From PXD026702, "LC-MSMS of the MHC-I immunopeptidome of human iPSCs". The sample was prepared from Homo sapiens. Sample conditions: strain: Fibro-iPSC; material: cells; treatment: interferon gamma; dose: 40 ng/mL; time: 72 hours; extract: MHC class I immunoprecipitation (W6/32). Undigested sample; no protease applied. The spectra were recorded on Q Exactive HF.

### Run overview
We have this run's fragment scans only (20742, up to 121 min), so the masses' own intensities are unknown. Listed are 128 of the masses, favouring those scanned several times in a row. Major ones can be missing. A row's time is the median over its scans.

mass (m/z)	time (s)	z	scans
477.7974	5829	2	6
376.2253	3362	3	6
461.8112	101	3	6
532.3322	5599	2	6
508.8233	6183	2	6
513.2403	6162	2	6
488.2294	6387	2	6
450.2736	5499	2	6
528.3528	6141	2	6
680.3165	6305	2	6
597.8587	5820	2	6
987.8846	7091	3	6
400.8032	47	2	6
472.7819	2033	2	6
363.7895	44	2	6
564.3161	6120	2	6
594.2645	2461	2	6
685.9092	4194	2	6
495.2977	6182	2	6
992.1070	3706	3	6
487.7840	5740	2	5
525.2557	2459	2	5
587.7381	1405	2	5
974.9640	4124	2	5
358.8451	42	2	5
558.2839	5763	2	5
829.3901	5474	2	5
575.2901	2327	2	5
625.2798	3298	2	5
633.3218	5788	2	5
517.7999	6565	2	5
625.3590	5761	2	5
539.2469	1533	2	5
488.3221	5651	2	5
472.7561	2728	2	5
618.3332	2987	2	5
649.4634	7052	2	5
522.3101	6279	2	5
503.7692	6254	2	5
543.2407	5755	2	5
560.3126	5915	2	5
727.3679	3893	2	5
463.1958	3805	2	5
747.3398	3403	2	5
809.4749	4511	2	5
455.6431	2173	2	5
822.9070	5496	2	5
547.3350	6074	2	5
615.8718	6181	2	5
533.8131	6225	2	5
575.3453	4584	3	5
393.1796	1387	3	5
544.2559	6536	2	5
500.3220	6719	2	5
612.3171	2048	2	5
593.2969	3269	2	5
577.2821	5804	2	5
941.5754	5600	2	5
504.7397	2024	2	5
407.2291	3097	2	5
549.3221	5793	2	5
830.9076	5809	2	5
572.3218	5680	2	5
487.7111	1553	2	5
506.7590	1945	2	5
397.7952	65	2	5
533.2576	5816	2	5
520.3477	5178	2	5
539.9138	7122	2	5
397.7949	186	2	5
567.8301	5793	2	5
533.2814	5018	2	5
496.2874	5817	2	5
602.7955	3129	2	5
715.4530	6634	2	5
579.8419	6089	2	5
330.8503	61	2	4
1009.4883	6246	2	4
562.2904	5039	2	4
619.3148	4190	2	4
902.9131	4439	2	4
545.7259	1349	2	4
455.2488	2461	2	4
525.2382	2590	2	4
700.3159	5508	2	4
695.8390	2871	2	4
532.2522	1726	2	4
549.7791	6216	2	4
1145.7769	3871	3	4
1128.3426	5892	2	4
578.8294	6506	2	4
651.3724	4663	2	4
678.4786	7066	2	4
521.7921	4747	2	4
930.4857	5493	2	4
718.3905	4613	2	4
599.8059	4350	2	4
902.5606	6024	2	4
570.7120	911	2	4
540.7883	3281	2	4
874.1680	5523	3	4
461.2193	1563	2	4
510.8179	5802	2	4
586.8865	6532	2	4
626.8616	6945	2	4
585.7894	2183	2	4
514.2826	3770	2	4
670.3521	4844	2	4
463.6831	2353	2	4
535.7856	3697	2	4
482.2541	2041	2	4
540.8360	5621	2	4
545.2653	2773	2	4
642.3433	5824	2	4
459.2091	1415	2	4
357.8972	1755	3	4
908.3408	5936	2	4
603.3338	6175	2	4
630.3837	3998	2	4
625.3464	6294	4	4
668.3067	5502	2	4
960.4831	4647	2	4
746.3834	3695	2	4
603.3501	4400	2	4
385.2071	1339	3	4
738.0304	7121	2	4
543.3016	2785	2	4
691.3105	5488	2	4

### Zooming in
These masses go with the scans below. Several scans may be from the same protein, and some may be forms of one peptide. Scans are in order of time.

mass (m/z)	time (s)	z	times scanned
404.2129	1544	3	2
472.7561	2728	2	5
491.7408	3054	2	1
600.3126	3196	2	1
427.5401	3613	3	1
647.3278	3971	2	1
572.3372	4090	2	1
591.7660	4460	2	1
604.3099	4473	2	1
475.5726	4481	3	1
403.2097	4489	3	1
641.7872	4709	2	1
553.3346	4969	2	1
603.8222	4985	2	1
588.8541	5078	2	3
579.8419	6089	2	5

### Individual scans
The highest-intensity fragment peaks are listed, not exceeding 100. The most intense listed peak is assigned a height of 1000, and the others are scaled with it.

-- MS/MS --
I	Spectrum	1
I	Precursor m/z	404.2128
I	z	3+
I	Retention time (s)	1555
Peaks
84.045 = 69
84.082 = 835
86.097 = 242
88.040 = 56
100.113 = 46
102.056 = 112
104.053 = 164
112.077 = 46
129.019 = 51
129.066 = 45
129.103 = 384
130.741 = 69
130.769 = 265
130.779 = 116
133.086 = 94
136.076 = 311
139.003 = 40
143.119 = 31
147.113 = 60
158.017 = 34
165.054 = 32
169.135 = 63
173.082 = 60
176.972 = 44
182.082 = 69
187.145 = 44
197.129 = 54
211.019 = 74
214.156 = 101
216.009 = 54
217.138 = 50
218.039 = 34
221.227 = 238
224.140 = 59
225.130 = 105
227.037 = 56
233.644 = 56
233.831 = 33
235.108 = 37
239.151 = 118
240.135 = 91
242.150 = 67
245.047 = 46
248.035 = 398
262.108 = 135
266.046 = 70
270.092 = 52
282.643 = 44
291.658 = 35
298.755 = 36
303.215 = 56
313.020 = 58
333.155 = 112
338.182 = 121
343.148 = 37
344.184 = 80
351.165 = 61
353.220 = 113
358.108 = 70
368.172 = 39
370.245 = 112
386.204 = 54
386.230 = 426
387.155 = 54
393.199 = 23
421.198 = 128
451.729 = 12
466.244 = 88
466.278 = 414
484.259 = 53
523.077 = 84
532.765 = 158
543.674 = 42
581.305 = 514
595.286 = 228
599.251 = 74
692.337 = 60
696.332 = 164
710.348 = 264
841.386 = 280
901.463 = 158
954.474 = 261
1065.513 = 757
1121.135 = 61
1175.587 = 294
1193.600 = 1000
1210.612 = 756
Candidate peptides:
1) KQIMEDKRY: 99%
Assignments: y1 182.082 | y2 338.182 | y3 466.278 | y3(2+) 233.644 | y4 581.305 | y5 710.348 | y6 841.386 | y6(2+) 421.198 | y7 954.474 | b3 370.245 | y3-17(2+) 225.130 | y4-17(2+) 282.643 | y5-18 692.337 | y8-17 1065.513 | y8-18(2+) 532.765 | b2-18 239.151 | b2-17 240.135 | b3-17 353.220 | b4-17 484.259 | Imm-E-18 84.045 | Imm-K-17 84.082 | Imm-L/I 86.097 | Imm-D 88.040 | Imm-E 102.056 | Imm-M 104.053 | Imm-Y 136.076

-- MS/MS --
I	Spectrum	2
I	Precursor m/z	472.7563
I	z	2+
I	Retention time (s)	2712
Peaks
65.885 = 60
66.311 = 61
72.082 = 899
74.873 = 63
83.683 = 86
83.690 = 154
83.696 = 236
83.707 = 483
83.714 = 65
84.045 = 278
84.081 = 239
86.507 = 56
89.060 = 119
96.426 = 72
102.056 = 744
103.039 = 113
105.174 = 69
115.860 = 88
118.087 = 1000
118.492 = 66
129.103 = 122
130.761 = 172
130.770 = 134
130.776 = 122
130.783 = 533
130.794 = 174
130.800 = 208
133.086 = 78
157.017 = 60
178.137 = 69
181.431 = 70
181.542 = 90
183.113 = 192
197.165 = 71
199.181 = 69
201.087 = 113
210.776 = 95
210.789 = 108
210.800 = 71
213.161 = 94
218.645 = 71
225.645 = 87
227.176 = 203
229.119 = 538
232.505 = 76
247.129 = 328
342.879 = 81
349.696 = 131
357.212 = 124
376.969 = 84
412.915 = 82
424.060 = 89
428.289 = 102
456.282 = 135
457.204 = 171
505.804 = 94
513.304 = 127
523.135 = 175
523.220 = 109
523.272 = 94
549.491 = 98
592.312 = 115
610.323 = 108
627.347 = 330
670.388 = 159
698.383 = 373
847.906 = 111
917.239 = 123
Candidate peptides:
1) KLDVGNAEV: 99%
Assignments: y1 118.087 | y2 247.129 | b3 357.212 | b4 456.282 | b5 513.304 | b6 627.347 | b7 698.383 | b7(2+) 349.696 | y2-18 229.119 | b6-17 610.323 | a4 428.289 | a7 670.388 | Imm-V 72.082 | Imm-E-18 84.045 | Imm-K-17 84.081 | Imm-E 102.056

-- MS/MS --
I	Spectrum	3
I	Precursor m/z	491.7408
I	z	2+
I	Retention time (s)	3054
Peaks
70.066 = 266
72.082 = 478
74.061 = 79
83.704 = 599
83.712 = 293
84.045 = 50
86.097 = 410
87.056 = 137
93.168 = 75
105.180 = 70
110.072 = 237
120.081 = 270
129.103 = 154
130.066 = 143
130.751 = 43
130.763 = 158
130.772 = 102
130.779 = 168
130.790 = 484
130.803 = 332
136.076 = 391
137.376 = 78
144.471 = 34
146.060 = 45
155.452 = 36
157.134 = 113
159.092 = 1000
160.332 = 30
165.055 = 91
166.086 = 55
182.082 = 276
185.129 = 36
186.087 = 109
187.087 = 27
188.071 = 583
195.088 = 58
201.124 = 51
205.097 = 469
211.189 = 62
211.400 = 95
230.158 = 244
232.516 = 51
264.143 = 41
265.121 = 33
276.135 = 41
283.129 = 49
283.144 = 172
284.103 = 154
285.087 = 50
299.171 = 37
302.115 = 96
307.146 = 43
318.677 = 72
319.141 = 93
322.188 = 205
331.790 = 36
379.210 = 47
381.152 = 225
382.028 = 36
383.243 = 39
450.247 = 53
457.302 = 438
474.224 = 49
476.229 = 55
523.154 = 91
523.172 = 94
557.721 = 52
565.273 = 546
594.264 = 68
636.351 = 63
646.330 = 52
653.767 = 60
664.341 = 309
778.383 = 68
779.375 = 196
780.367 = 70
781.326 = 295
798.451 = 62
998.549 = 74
Candidate peptides:
1) LAHGADVNW: 99%
Assignments: y1 205.097 | y2 319.141 | b2 185.129 | b3 322.188 | b4 379.210 | b5 450.247 | b6 565.273 | b6(2+) 283.144 | b7 664.341 | b8 778.383 | y1-18 187.087 | y2-17 302.115 | y7-17 781.326 | b7-18 646.330 | a2 157.134 | a7 636.351 | internal-HGAD 381.152 | Imm-V 72.082 | Imm-L/I 86.097 | Imm-N 87.056 | Imm-H 110.072 | Imm-W 159.092

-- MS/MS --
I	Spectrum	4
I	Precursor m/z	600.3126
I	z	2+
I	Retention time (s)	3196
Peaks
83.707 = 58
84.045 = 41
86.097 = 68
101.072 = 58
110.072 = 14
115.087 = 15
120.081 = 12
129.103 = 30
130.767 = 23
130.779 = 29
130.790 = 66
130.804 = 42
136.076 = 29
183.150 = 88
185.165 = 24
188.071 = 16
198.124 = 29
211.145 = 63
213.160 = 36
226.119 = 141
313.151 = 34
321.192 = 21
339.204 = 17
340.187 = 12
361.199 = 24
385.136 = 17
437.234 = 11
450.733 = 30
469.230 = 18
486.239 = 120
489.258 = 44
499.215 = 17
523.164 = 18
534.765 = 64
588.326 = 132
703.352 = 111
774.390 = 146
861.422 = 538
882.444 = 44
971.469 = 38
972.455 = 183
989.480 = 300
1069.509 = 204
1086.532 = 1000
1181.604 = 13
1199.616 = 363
Candidate peptides:
1) LPQSADVQRW: 99%
Assignments: y2 361.199 | y3 489.258 | y4 588.326 | y5 703.352 | y6 774.390 | y7 861.422 | y8 989.480 | y9 1086.532 | b2 211.145 | b3 339.204 | y8-18 971.469 | y8-17 972.455 | y8-18(2+) 486.239 | y9-17 1069.509 | y9-18(2+) 534.765 | b3-18 321.192 | a2 183.150 | precursor 1199.616 | internal-PQ-28 198.124 | internal-PQ 226.119 | internal-PQS 313.151 | internal-PQSAD 499.215 | Imm-Q-17 84.045 | Imm-L/I 86.097 | Imm-Q 101.072

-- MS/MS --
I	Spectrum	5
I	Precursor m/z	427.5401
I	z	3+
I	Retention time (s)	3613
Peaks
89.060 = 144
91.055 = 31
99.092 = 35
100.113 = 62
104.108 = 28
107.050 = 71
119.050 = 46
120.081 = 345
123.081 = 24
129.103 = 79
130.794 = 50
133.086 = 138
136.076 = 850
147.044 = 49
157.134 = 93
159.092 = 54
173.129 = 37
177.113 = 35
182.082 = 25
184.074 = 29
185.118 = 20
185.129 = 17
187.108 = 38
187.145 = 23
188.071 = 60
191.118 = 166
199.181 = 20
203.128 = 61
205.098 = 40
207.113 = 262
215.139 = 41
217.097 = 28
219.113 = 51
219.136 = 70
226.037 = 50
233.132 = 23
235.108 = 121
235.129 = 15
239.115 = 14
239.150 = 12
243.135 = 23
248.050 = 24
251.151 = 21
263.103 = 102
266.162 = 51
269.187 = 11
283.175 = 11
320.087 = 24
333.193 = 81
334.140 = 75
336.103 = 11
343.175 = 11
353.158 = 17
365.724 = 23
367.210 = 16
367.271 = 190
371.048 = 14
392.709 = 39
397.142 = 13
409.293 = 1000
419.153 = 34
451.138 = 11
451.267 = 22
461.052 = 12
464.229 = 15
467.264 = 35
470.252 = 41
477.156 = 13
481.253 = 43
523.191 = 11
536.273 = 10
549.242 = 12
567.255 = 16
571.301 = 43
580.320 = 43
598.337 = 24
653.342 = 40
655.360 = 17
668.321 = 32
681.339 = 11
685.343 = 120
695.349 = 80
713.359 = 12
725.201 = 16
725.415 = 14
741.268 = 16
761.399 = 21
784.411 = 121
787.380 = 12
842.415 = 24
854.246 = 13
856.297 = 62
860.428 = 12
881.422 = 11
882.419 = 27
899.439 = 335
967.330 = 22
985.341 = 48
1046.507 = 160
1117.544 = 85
Candidate peptides:
1) YAFDVNTHKW: 99%
Assignments: y1 205.098 | y2 333.193 | y3 470.252 | y4 571.301 | y5 685.343 | y5(2+) 343.175 | y6 784.411 | y6(2+) 392.709 | y7 899.439 | y8 1046.507 | y9 1117.544 | b2 235.108 | y5-17 668.321 | y7-18 881.422 | y7-17 882.419 | b2-18 217.097 | a2 207.113 | internal-AF-28 191.118 | internal-AF 219.113 | internal-TH 239.115 | internal-FD 263.103 | internal-HK 266.162 | internal-AFD 334.140 | internal-NTH 353.158 | internal-THK 367.210 | internal-NTHK 481.253 | Imm-F 120.081 | Imm-Y 136.076 | Imm-W 159.092

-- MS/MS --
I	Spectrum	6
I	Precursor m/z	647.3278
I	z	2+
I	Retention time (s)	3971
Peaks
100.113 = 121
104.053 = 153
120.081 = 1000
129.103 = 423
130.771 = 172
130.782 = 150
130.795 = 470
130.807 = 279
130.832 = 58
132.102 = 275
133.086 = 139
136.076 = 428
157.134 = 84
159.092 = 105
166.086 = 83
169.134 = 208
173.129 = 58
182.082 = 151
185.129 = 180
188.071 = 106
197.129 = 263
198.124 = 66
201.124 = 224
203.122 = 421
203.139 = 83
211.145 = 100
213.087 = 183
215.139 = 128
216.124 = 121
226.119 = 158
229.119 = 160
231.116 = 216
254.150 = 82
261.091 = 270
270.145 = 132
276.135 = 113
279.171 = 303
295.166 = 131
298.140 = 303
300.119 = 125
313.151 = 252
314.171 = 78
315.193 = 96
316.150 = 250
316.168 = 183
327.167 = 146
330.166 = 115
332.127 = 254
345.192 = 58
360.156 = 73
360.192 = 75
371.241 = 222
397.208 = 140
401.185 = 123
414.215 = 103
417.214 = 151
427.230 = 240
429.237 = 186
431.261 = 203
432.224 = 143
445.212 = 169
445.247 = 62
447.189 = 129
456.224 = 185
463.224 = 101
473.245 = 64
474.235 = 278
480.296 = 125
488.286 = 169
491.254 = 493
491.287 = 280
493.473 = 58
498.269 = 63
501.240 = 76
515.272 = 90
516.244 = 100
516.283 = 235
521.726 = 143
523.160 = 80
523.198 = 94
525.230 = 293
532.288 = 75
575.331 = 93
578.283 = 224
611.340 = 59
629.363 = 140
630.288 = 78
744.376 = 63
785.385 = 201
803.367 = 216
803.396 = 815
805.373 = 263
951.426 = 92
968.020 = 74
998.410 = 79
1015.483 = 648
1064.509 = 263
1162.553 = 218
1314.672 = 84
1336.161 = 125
Candidate peptides:
1) SKFQPQSPDFL: 99%
Assignments: y1 132.102 | y2 279.171 | y5 578.283 | b7 803.396 | b9 1015.483 | b10 1162.553 | b2-18 198.124 | b3-18 345.192 | b4-18 473.245 | b4-17 474.235 | b7-18 785.385 | internal-SPD 300.119 | internal-PQS 313.151 | internal-PDF 360.156 | internal-SPDF 447.189 | internal-PQSPD 525.230 | Imm-F 120.081

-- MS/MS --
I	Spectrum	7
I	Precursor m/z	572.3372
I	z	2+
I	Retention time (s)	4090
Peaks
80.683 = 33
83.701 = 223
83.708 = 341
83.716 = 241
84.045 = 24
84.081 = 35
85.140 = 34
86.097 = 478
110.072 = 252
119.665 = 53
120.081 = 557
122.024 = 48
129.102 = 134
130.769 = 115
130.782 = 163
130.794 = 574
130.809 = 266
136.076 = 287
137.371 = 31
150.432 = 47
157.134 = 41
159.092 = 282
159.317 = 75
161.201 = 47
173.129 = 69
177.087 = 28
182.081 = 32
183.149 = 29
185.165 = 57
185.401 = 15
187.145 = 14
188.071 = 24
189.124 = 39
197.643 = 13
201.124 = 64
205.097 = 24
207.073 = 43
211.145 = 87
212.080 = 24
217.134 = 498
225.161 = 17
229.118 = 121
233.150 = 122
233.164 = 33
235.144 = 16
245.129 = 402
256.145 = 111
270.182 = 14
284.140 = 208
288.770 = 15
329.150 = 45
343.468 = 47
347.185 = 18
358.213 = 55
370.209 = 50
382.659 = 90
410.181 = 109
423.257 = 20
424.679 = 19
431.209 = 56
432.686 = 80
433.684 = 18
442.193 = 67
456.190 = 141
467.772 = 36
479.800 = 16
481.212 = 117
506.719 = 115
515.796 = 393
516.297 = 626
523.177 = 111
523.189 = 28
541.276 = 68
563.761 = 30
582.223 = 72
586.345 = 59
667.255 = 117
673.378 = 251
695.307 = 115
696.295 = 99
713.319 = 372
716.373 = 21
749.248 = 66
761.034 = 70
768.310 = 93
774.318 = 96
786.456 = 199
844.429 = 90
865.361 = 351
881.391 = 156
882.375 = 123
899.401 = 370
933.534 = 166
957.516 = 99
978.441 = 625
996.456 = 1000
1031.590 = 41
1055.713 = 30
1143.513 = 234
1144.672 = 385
Candidate peptides:
1) IPFISPKRW: 99%
Assignments: y1 205.097 | y4 586.345 | y5 673.378 | y6 786.456 | y7 933.534 | y8(2+) 515.796 | b2 211.145 | b3 358.213 | a2 183.149 | Imm-K-17 84.081 | Imm-L/I 86.097 | Imm-F 120.081 | Imm-W 159.092
Looks chimeric with: FPWGDGNHTL [z=2] - y2 233.150 | b2 245.129 | y3 370.209 | b3 431.209 | y5 541.276 | y7 713.319 | b7 774.318 | y8 899.401 | y9 996.456

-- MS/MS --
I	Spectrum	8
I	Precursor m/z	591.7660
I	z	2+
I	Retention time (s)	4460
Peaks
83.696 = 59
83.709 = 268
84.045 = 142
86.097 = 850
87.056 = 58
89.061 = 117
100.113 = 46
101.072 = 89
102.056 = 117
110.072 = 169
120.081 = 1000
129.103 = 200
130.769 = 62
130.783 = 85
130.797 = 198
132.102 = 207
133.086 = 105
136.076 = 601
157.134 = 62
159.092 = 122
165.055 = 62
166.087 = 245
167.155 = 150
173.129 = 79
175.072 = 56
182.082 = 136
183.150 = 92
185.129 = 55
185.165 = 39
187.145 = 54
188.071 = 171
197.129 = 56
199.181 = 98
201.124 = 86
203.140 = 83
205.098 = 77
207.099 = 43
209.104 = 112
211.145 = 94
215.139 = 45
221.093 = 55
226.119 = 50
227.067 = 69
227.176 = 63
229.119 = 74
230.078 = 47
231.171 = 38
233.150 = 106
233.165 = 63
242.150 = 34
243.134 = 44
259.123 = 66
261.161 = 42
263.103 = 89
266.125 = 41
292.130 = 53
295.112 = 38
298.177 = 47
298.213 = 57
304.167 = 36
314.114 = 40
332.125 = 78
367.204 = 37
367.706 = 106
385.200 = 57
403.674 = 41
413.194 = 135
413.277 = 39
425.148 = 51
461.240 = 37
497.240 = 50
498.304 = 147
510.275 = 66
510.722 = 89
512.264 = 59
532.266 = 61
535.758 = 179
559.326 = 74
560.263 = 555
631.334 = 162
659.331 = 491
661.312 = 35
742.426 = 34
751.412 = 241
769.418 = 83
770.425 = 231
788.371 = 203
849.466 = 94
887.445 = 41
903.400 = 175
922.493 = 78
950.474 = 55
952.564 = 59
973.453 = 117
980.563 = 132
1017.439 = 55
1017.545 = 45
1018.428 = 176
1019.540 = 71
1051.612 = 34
Candidate peptides:
1) HAGFFVEDNF: 99%
Assignments: y1 166.087 | b2 209.104 | b3 266.125 | b4 413.194 | b5 560.263 | b6 659.331 | b7 788.371 | b8 903.400 | b9 1017.439 | y2-17 263.103 | a4 385.200 | a5 532.266 | a6 631.334 | Imm-E-18 84.045 | Imm-N 87.056 | Imm-E 102.056 | Imm-H 110.072 | Imm-F 120.081

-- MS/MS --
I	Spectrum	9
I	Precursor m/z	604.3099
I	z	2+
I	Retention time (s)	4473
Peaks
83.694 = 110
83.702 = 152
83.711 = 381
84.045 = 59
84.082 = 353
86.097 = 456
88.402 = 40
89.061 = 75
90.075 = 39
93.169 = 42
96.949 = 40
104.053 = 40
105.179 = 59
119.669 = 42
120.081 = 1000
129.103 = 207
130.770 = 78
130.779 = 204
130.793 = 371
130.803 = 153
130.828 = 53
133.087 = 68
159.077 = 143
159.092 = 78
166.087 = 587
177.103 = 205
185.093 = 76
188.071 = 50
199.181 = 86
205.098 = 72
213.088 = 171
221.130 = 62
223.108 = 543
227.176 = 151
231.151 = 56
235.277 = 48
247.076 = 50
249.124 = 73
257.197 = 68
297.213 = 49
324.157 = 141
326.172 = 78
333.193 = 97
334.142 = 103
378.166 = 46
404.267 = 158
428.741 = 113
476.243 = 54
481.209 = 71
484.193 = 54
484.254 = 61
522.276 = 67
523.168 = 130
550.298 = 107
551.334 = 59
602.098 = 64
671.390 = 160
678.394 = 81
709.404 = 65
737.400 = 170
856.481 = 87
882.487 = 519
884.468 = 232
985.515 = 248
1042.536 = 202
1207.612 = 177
Candidate peptides:
1) KKFFGEFTGF: 99%
Assignments: y1 166.087 | y2 223.108 | y3 324.157 | b2 257.197 | b3 404.267 | b4 551.334 | b6 737.400 | b7 884.468 | b8 985.515 | b9 1042.536 | y2-18 205.098 | b8-18(2+) 484.254 | a6 709.404 | precursor 1207.612 | internal-FGE 334.142 | internal-EFT 378.166 | internal-FFGE 481.209 | Imm-E-18 84.045 | Imm-K-17 84.082 | Imm-F 120.081

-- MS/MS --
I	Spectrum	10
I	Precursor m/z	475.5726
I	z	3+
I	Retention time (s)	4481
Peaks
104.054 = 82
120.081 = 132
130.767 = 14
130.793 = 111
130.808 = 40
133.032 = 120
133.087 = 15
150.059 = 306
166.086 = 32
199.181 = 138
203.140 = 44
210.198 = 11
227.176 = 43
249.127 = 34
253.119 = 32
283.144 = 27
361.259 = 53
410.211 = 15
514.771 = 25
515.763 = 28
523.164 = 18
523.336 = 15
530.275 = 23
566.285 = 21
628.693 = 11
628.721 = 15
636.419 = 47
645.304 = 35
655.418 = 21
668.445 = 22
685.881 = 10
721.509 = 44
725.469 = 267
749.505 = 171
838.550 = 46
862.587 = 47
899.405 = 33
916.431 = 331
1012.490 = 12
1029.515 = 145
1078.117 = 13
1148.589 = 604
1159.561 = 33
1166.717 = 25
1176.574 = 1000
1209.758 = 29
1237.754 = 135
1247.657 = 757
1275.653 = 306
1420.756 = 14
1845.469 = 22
Candidate peptides:
1) RMLEDRDLFVM: 99%
Assignments: y1 150.059 | y2 249.127 | b4 530.275 | b5 645.304 | b7 916.431 | b8 1029.515 | b9 1176.574 | b10 1275.653 | b7-17 899.405 | b8-17 1012.490 | b9-17 1159.561 | a9 1148.589 | a10 1247.657 | Imm-M 104.054 | Imm-F 120.081
Looks chimeric with: LLGPRLVLA [z=2] - y2 203.140 | b2 227.176 | y6 668.445 | y7 725.469 | b7 749.505 | y8 838.550 | b8 862.587

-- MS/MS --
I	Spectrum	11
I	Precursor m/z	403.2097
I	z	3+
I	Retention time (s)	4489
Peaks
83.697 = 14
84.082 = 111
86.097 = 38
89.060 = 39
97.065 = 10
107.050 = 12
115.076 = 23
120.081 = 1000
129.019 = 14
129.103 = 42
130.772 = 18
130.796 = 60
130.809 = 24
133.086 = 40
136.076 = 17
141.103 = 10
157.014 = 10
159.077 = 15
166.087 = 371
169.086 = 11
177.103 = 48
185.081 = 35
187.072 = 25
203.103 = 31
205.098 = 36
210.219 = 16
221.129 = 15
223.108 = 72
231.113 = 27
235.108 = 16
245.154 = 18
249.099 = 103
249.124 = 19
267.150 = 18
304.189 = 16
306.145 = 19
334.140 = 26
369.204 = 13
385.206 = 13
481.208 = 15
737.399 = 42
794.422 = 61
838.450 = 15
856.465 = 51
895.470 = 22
The same neutral mass as scan 9, in a different charge state and at about the same time. Recurring here: that scan's b6, y1 and y2.
Candidate peptides:
1) KKFFGEFTGF: 90%
Assignments: y1 166.087 | y2 223.108 | b2(2+) 129.103 | b6 737.399 | b6(2+) 369.204 | y2-18 205.098 | y3-18 306.145 | internal-TG 159.077 | internal-GE 187.072 | internal-FT-28 221.129 | internal-FT-18 231.113 | internal-FT 249.124 | internal-FGE 334.140 | internal-FFGE 481.208 | Imm-K-17 84.082 | Imm-F 120.081

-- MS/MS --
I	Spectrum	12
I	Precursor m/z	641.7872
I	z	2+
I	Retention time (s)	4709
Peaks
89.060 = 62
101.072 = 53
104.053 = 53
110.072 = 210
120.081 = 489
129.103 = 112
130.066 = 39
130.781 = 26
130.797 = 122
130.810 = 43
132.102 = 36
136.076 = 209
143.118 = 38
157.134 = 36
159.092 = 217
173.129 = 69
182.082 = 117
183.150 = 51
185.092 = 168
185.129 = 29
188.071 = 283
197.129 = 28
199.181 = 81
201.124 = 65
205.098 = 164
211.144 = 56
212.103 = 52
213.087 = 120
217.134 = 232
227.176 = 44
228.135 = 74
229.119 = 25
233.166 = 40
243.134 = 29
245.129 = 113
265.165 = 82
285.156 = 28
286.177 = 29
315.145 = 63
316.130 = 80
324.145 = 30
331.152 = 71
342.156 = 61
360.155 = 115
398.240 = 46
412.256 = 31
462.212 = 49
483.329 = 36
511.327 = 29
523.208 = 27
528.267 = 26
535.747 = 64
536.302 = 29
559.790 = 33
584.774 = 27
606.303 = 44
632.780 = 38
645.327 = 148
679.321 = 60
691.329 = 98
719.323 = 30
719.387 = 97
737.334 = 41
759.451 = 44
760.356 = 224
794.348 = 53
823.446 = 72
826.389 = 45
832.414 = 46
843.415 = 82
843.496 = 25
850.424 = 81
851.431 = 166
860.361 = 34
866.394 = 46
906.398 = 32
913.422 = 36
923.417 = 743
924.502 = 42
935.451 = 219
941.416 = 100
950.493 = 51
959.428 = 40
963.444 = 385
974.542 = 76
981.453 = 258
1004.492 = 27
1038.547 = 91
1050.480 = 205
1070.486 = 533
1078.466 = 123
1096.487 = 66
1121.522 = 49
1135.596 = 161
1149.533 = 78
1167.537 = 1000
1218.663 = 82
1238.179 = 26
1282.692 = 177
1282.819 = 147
Candidate peptides:
1) DPFYDRFHW: 99%
Assignments: y1 205.098 | y2 342.156 | y4 645.327 | y5 760.356 | y6 923.417 | y6(2+) 462.212 | y7 1070.486 | y7(2+) 535.747 | y8 1167.537 | b2 213.087 | b3 360.155 | b6 794.348 | b7 941.416 | b8 1078.466 | y2-18 324.145 | y6-17 906.398 | y8-18 1149.533 | a2 185.092 | a7 913.422 | a8 1050.480 | precursor-18(2+) 632.780 | internal-PF-28 217.134 | internal-PF 245.129 | internal-PFYDR 679.321 | internal-PFYDRF 826.389 | Imm-H 110.072 | Imm-F 120.081 | Imm-Y 136.076 | Imm-W 159.092

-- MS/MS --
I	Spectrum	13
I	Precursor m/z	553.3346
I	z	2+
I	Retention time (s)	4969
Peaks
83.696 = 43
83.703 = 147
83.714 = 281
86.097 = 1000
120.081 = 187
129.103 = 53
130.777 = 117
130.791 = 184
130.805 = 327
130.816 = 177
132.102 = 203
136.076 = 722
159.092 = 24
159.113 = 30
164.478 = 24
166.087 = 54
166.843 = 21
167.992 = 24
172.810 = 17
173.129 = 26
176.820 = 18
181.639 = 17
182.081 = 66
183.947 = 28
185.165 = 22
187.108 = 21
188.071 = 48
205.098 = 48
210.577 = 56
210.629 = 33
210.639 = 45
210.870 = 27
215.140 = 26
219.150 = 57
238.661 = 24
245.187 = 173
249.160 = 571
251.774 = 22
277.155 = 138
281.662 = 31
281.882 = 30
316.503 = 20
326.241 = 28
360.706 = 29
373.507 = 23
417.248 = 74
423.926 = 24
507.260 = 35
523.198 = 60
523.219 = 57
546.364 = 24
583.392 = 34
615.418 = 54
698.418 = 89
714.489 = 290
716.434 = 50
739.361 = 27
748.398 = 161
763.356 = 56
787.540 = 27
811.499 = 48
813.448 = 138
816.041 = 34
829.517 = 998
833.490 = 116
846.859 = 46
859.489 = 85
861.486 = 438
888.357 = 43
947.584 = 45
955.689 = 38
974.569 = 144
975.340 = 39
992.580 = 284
Candidate peptides:
1) LYDVRTILL: 98%
Assignments: y1 132.102 | y2 245.187 | y5 615.418 | y6 714.489 | y7 829.517 | y8 992.580 | b2 277.155 | b6 748.398 | b7 861.486 | b8 974.569 | y7-18 811.499 | a2 249.160 | a7 833.490 | internal-TI 215.140 | Imm-L/I 86.097 | Imm-Y 136.076

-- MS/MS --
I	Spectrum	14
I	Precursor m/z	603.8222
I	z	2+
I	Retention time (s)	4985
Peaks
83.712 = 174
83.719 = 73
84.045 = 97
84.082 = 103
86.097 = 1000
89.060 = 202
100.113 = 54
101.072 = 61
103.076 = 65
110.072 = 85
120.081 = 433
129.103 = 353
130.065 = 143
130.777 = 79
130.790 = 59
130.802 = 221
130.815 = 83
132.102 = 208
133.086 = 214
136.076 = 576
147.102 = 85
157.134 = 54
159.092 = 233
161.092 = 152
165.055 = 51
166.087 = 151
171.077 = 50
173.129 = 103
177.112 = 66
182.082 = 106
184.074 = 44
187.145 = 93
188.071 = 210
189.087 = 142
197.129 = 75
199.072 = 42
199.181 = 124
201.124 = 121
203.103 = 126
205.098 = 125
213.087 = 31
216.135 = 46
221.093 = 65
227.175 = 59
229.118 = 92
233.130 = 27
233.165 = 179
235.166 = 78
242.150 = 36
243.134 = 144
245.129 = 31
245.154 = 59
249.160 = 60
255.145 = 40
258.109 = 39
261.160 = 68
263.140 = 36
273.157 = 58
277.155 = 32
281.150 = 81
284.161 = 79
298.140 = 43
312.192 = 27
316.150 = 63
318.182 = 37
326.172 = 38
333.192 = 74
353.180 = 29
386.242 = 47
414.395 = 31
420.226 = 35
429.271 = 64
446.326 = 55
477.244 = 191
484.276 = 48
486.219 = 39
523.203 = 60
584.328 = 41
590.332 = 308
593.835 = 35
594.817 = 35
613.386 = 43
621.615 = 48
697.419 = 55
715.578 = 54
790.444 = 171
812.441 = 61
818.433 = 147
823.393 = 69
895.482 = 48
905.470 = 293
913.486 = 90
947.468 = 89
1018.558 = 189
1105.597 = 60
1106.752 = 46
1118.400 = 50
Candidate peptides:
1) TSLDSILGSKW: 99%
Assignments: y1 205.098 | y2 333.192 | y3 420.226 | y4 477.244 | y5 590.332 | y7 790.444 | y8 905.470 | y9 1018.558 | y10 1105.597 | b2 189.087 | b2-18 171.077 | b3-18 284.161 | b5-18 486.219 | a2 161.092 | precursor-18(2+) 594.817 | internal-GSK-18 255.145 | internal-GSK 273.157 | internal-SLD-18 298.140 | internal-SLD 316.150 | internal-LGSK 386.242 | Imm-K-17 84.082 | Imm-L/I 86.097 | Imm-W 159.092

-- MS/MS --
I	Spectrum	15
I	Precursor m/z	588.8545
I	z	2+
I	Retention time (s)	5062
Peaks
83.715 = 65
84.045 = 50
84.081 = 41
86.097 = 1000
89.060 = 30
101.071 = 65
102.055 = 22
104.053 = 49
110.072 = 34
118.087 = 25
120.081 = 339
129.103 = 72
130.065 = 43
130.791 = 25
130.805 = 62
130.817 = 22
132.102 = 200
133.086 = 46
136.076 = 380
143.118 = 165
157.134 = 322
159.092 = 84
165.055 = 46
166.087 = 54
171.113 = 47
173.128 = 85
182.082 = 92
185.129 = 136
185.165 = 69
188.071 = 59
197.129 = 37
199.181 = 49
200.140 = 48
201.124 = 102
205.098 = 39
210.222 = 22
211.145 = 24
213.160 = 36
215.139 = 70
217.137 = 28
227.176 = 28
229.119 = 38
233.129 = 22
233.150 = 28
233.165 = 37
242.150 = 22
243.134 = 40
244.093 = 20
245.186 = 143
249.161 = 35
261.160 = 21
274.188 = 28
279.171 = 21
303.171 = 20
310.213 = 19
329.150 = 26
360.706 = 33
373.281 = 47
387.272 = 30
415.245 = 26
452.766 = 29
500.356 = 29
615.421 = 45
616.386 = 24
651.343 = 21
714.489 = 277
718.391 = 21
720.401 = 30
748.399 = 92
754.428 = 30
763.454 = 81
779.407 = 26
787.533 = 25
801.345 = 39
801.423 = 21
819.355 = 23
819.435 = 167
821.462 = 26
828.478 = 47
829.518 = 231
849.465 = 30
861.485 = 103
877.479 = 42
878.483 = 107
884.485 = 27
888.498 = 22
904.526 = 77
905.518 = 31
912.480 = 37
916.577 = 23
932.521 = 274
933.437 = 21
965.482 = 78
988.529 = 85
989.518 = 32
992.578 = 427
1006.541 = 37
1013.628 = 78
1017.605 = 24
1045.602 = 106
Compared with scan 13, the neutral mass is about 71.04 Da heavier. Recurring here: scan 13's y1, y2, y5, y6, y7 and y8. Moved by the same mass: that scan's b6 to 819.435 (b7 here), b7 to 932.521 (b8 here), b8 to 1045.602 (b9 here).
Candidate peptides:
1) ALYDVRTILL: 99%
Assignments: y1 132.102 | y2 245.186 | y5 615.421 | y6 714.489 | y7 829.518 | y8 992.578 | b2 185.129 | b6 718.391 | b7 819.435 | b8 932.521 | b9 1045.602 | y2-18 227.176 | b7-18 801.423 | a2 157.134 | a8 904.526 | a9 1017.605 | internal-TI-18 197.129 | internal-TI 215.139 | Imm-L/I 86.097 | Imm-Y 136.076

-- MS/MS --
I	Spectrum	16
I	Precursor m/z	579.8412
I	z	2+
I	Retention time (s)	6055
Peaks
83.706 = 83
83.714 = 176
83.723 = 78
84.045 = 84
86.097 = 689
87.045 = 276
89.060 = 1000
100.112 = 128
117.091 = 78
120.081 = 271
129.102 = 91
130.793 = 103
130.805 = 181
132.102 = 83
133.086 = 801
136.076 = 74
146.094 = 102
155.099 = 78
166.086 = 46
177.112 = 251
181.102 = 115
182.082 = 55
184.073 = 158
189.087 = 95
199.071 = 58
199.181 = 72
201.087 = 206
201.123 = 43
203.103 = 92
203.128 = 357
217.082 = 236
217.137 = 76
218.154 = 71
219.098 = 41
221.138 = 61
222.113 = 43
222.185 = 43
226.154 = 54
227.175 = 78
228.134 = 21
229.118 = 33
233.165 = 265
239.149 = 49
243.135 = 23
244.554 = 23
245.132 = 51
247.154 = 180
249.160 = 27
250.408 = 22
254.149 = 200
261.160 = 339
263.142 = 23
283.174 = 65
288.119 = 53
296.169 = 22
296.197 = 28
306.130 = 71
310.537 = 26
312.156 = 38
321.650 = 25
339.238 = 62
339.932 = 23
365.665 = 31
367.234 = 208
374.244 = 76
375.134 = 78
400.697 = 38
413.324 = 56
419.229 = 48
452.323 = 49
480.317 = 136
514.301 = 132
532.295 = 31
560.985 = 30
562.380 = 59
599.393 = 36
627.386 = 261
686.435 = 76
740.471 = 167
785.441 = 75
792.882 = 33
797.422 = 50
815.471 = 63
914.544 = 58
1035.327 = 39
Candidate peptides:
1) FLLPGVLLSEA: 99%
Assignments: y2 219.098 | y3 306.130 | y5 532.295 | y8 785.441 | b2 261.160 | b3 374.244 | b6 627.386 | b7 740.471 | y2-18 201.087 | y3-18 288.119 | a2 233.165 | a6 599.393 | internal-PGV 254.149 | internal-LPGV 367.234 | internal-PGVLL 480.317 | Imm-E-18 84.045 | Imm-L/I 86.097 | Imm-F 120.081

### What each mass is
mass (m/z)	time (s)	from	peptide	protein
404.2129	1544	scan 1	KQIMEDKRY	UGT3A2
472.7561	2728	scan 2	KLDVGNAEV	BCAP31
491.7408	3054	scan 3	LAHGADVNW	ACAP2 (or a close relative)
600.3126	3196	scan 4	LPQSADVQRW	NES
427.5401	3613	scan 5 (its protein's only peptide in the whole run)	YAFDVNTHKW	KLHDC3 (rests on one peptide)
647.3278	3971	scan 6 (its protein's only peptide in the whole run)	SKFQPQSPDFL	UFD1 (rests on one peptide)
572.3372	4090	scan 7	IPFISPKRW	BCAP31
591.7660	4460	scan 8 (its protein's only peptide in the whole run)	HAGFFVEDNF	PCED1B (rests on one peptide)
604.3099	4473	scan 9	KKFFGEFTGF	EFTUD2
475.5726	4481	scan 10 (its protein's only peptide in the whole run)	RMLEDRDLFVM	EIF3A (rests on one peptide)
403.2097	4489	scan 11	KKFFGEFTGF	EFTUD2
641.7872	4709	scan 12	DPFYDRFHW	KIF1B
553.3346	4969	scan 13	LYDVRTILL	UBE2C
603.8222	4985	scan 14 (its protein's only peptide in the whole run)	TSLDSILGSKW	ZSWIM1 (rests on one peptide)
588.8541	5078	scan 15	ALYDVRTILL	UBE2C
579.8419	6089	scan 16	FLLPGVLLSEA	UGT3A2

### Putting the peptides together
- Scans 1 and 16: 2 peptides of UDP-glucuronosyltransferase 3A2 (UGT3A2, Q3SY77). These scans cover residues 12-22 and 425-433 of its 523 residues.
- Scans 2 and 7: 2 peptides of B-cell receptor-associated protein 31 (BCAP31, P51572). These scans cover residues 24-32 and 167-175 of its 246 residues.
- Scans 13 and 15: 2 peptides of Ubiquitin-conjugating enzyme E2 C (UBE2C, O00762). These scans cover residues 124-133 of its 179 residues.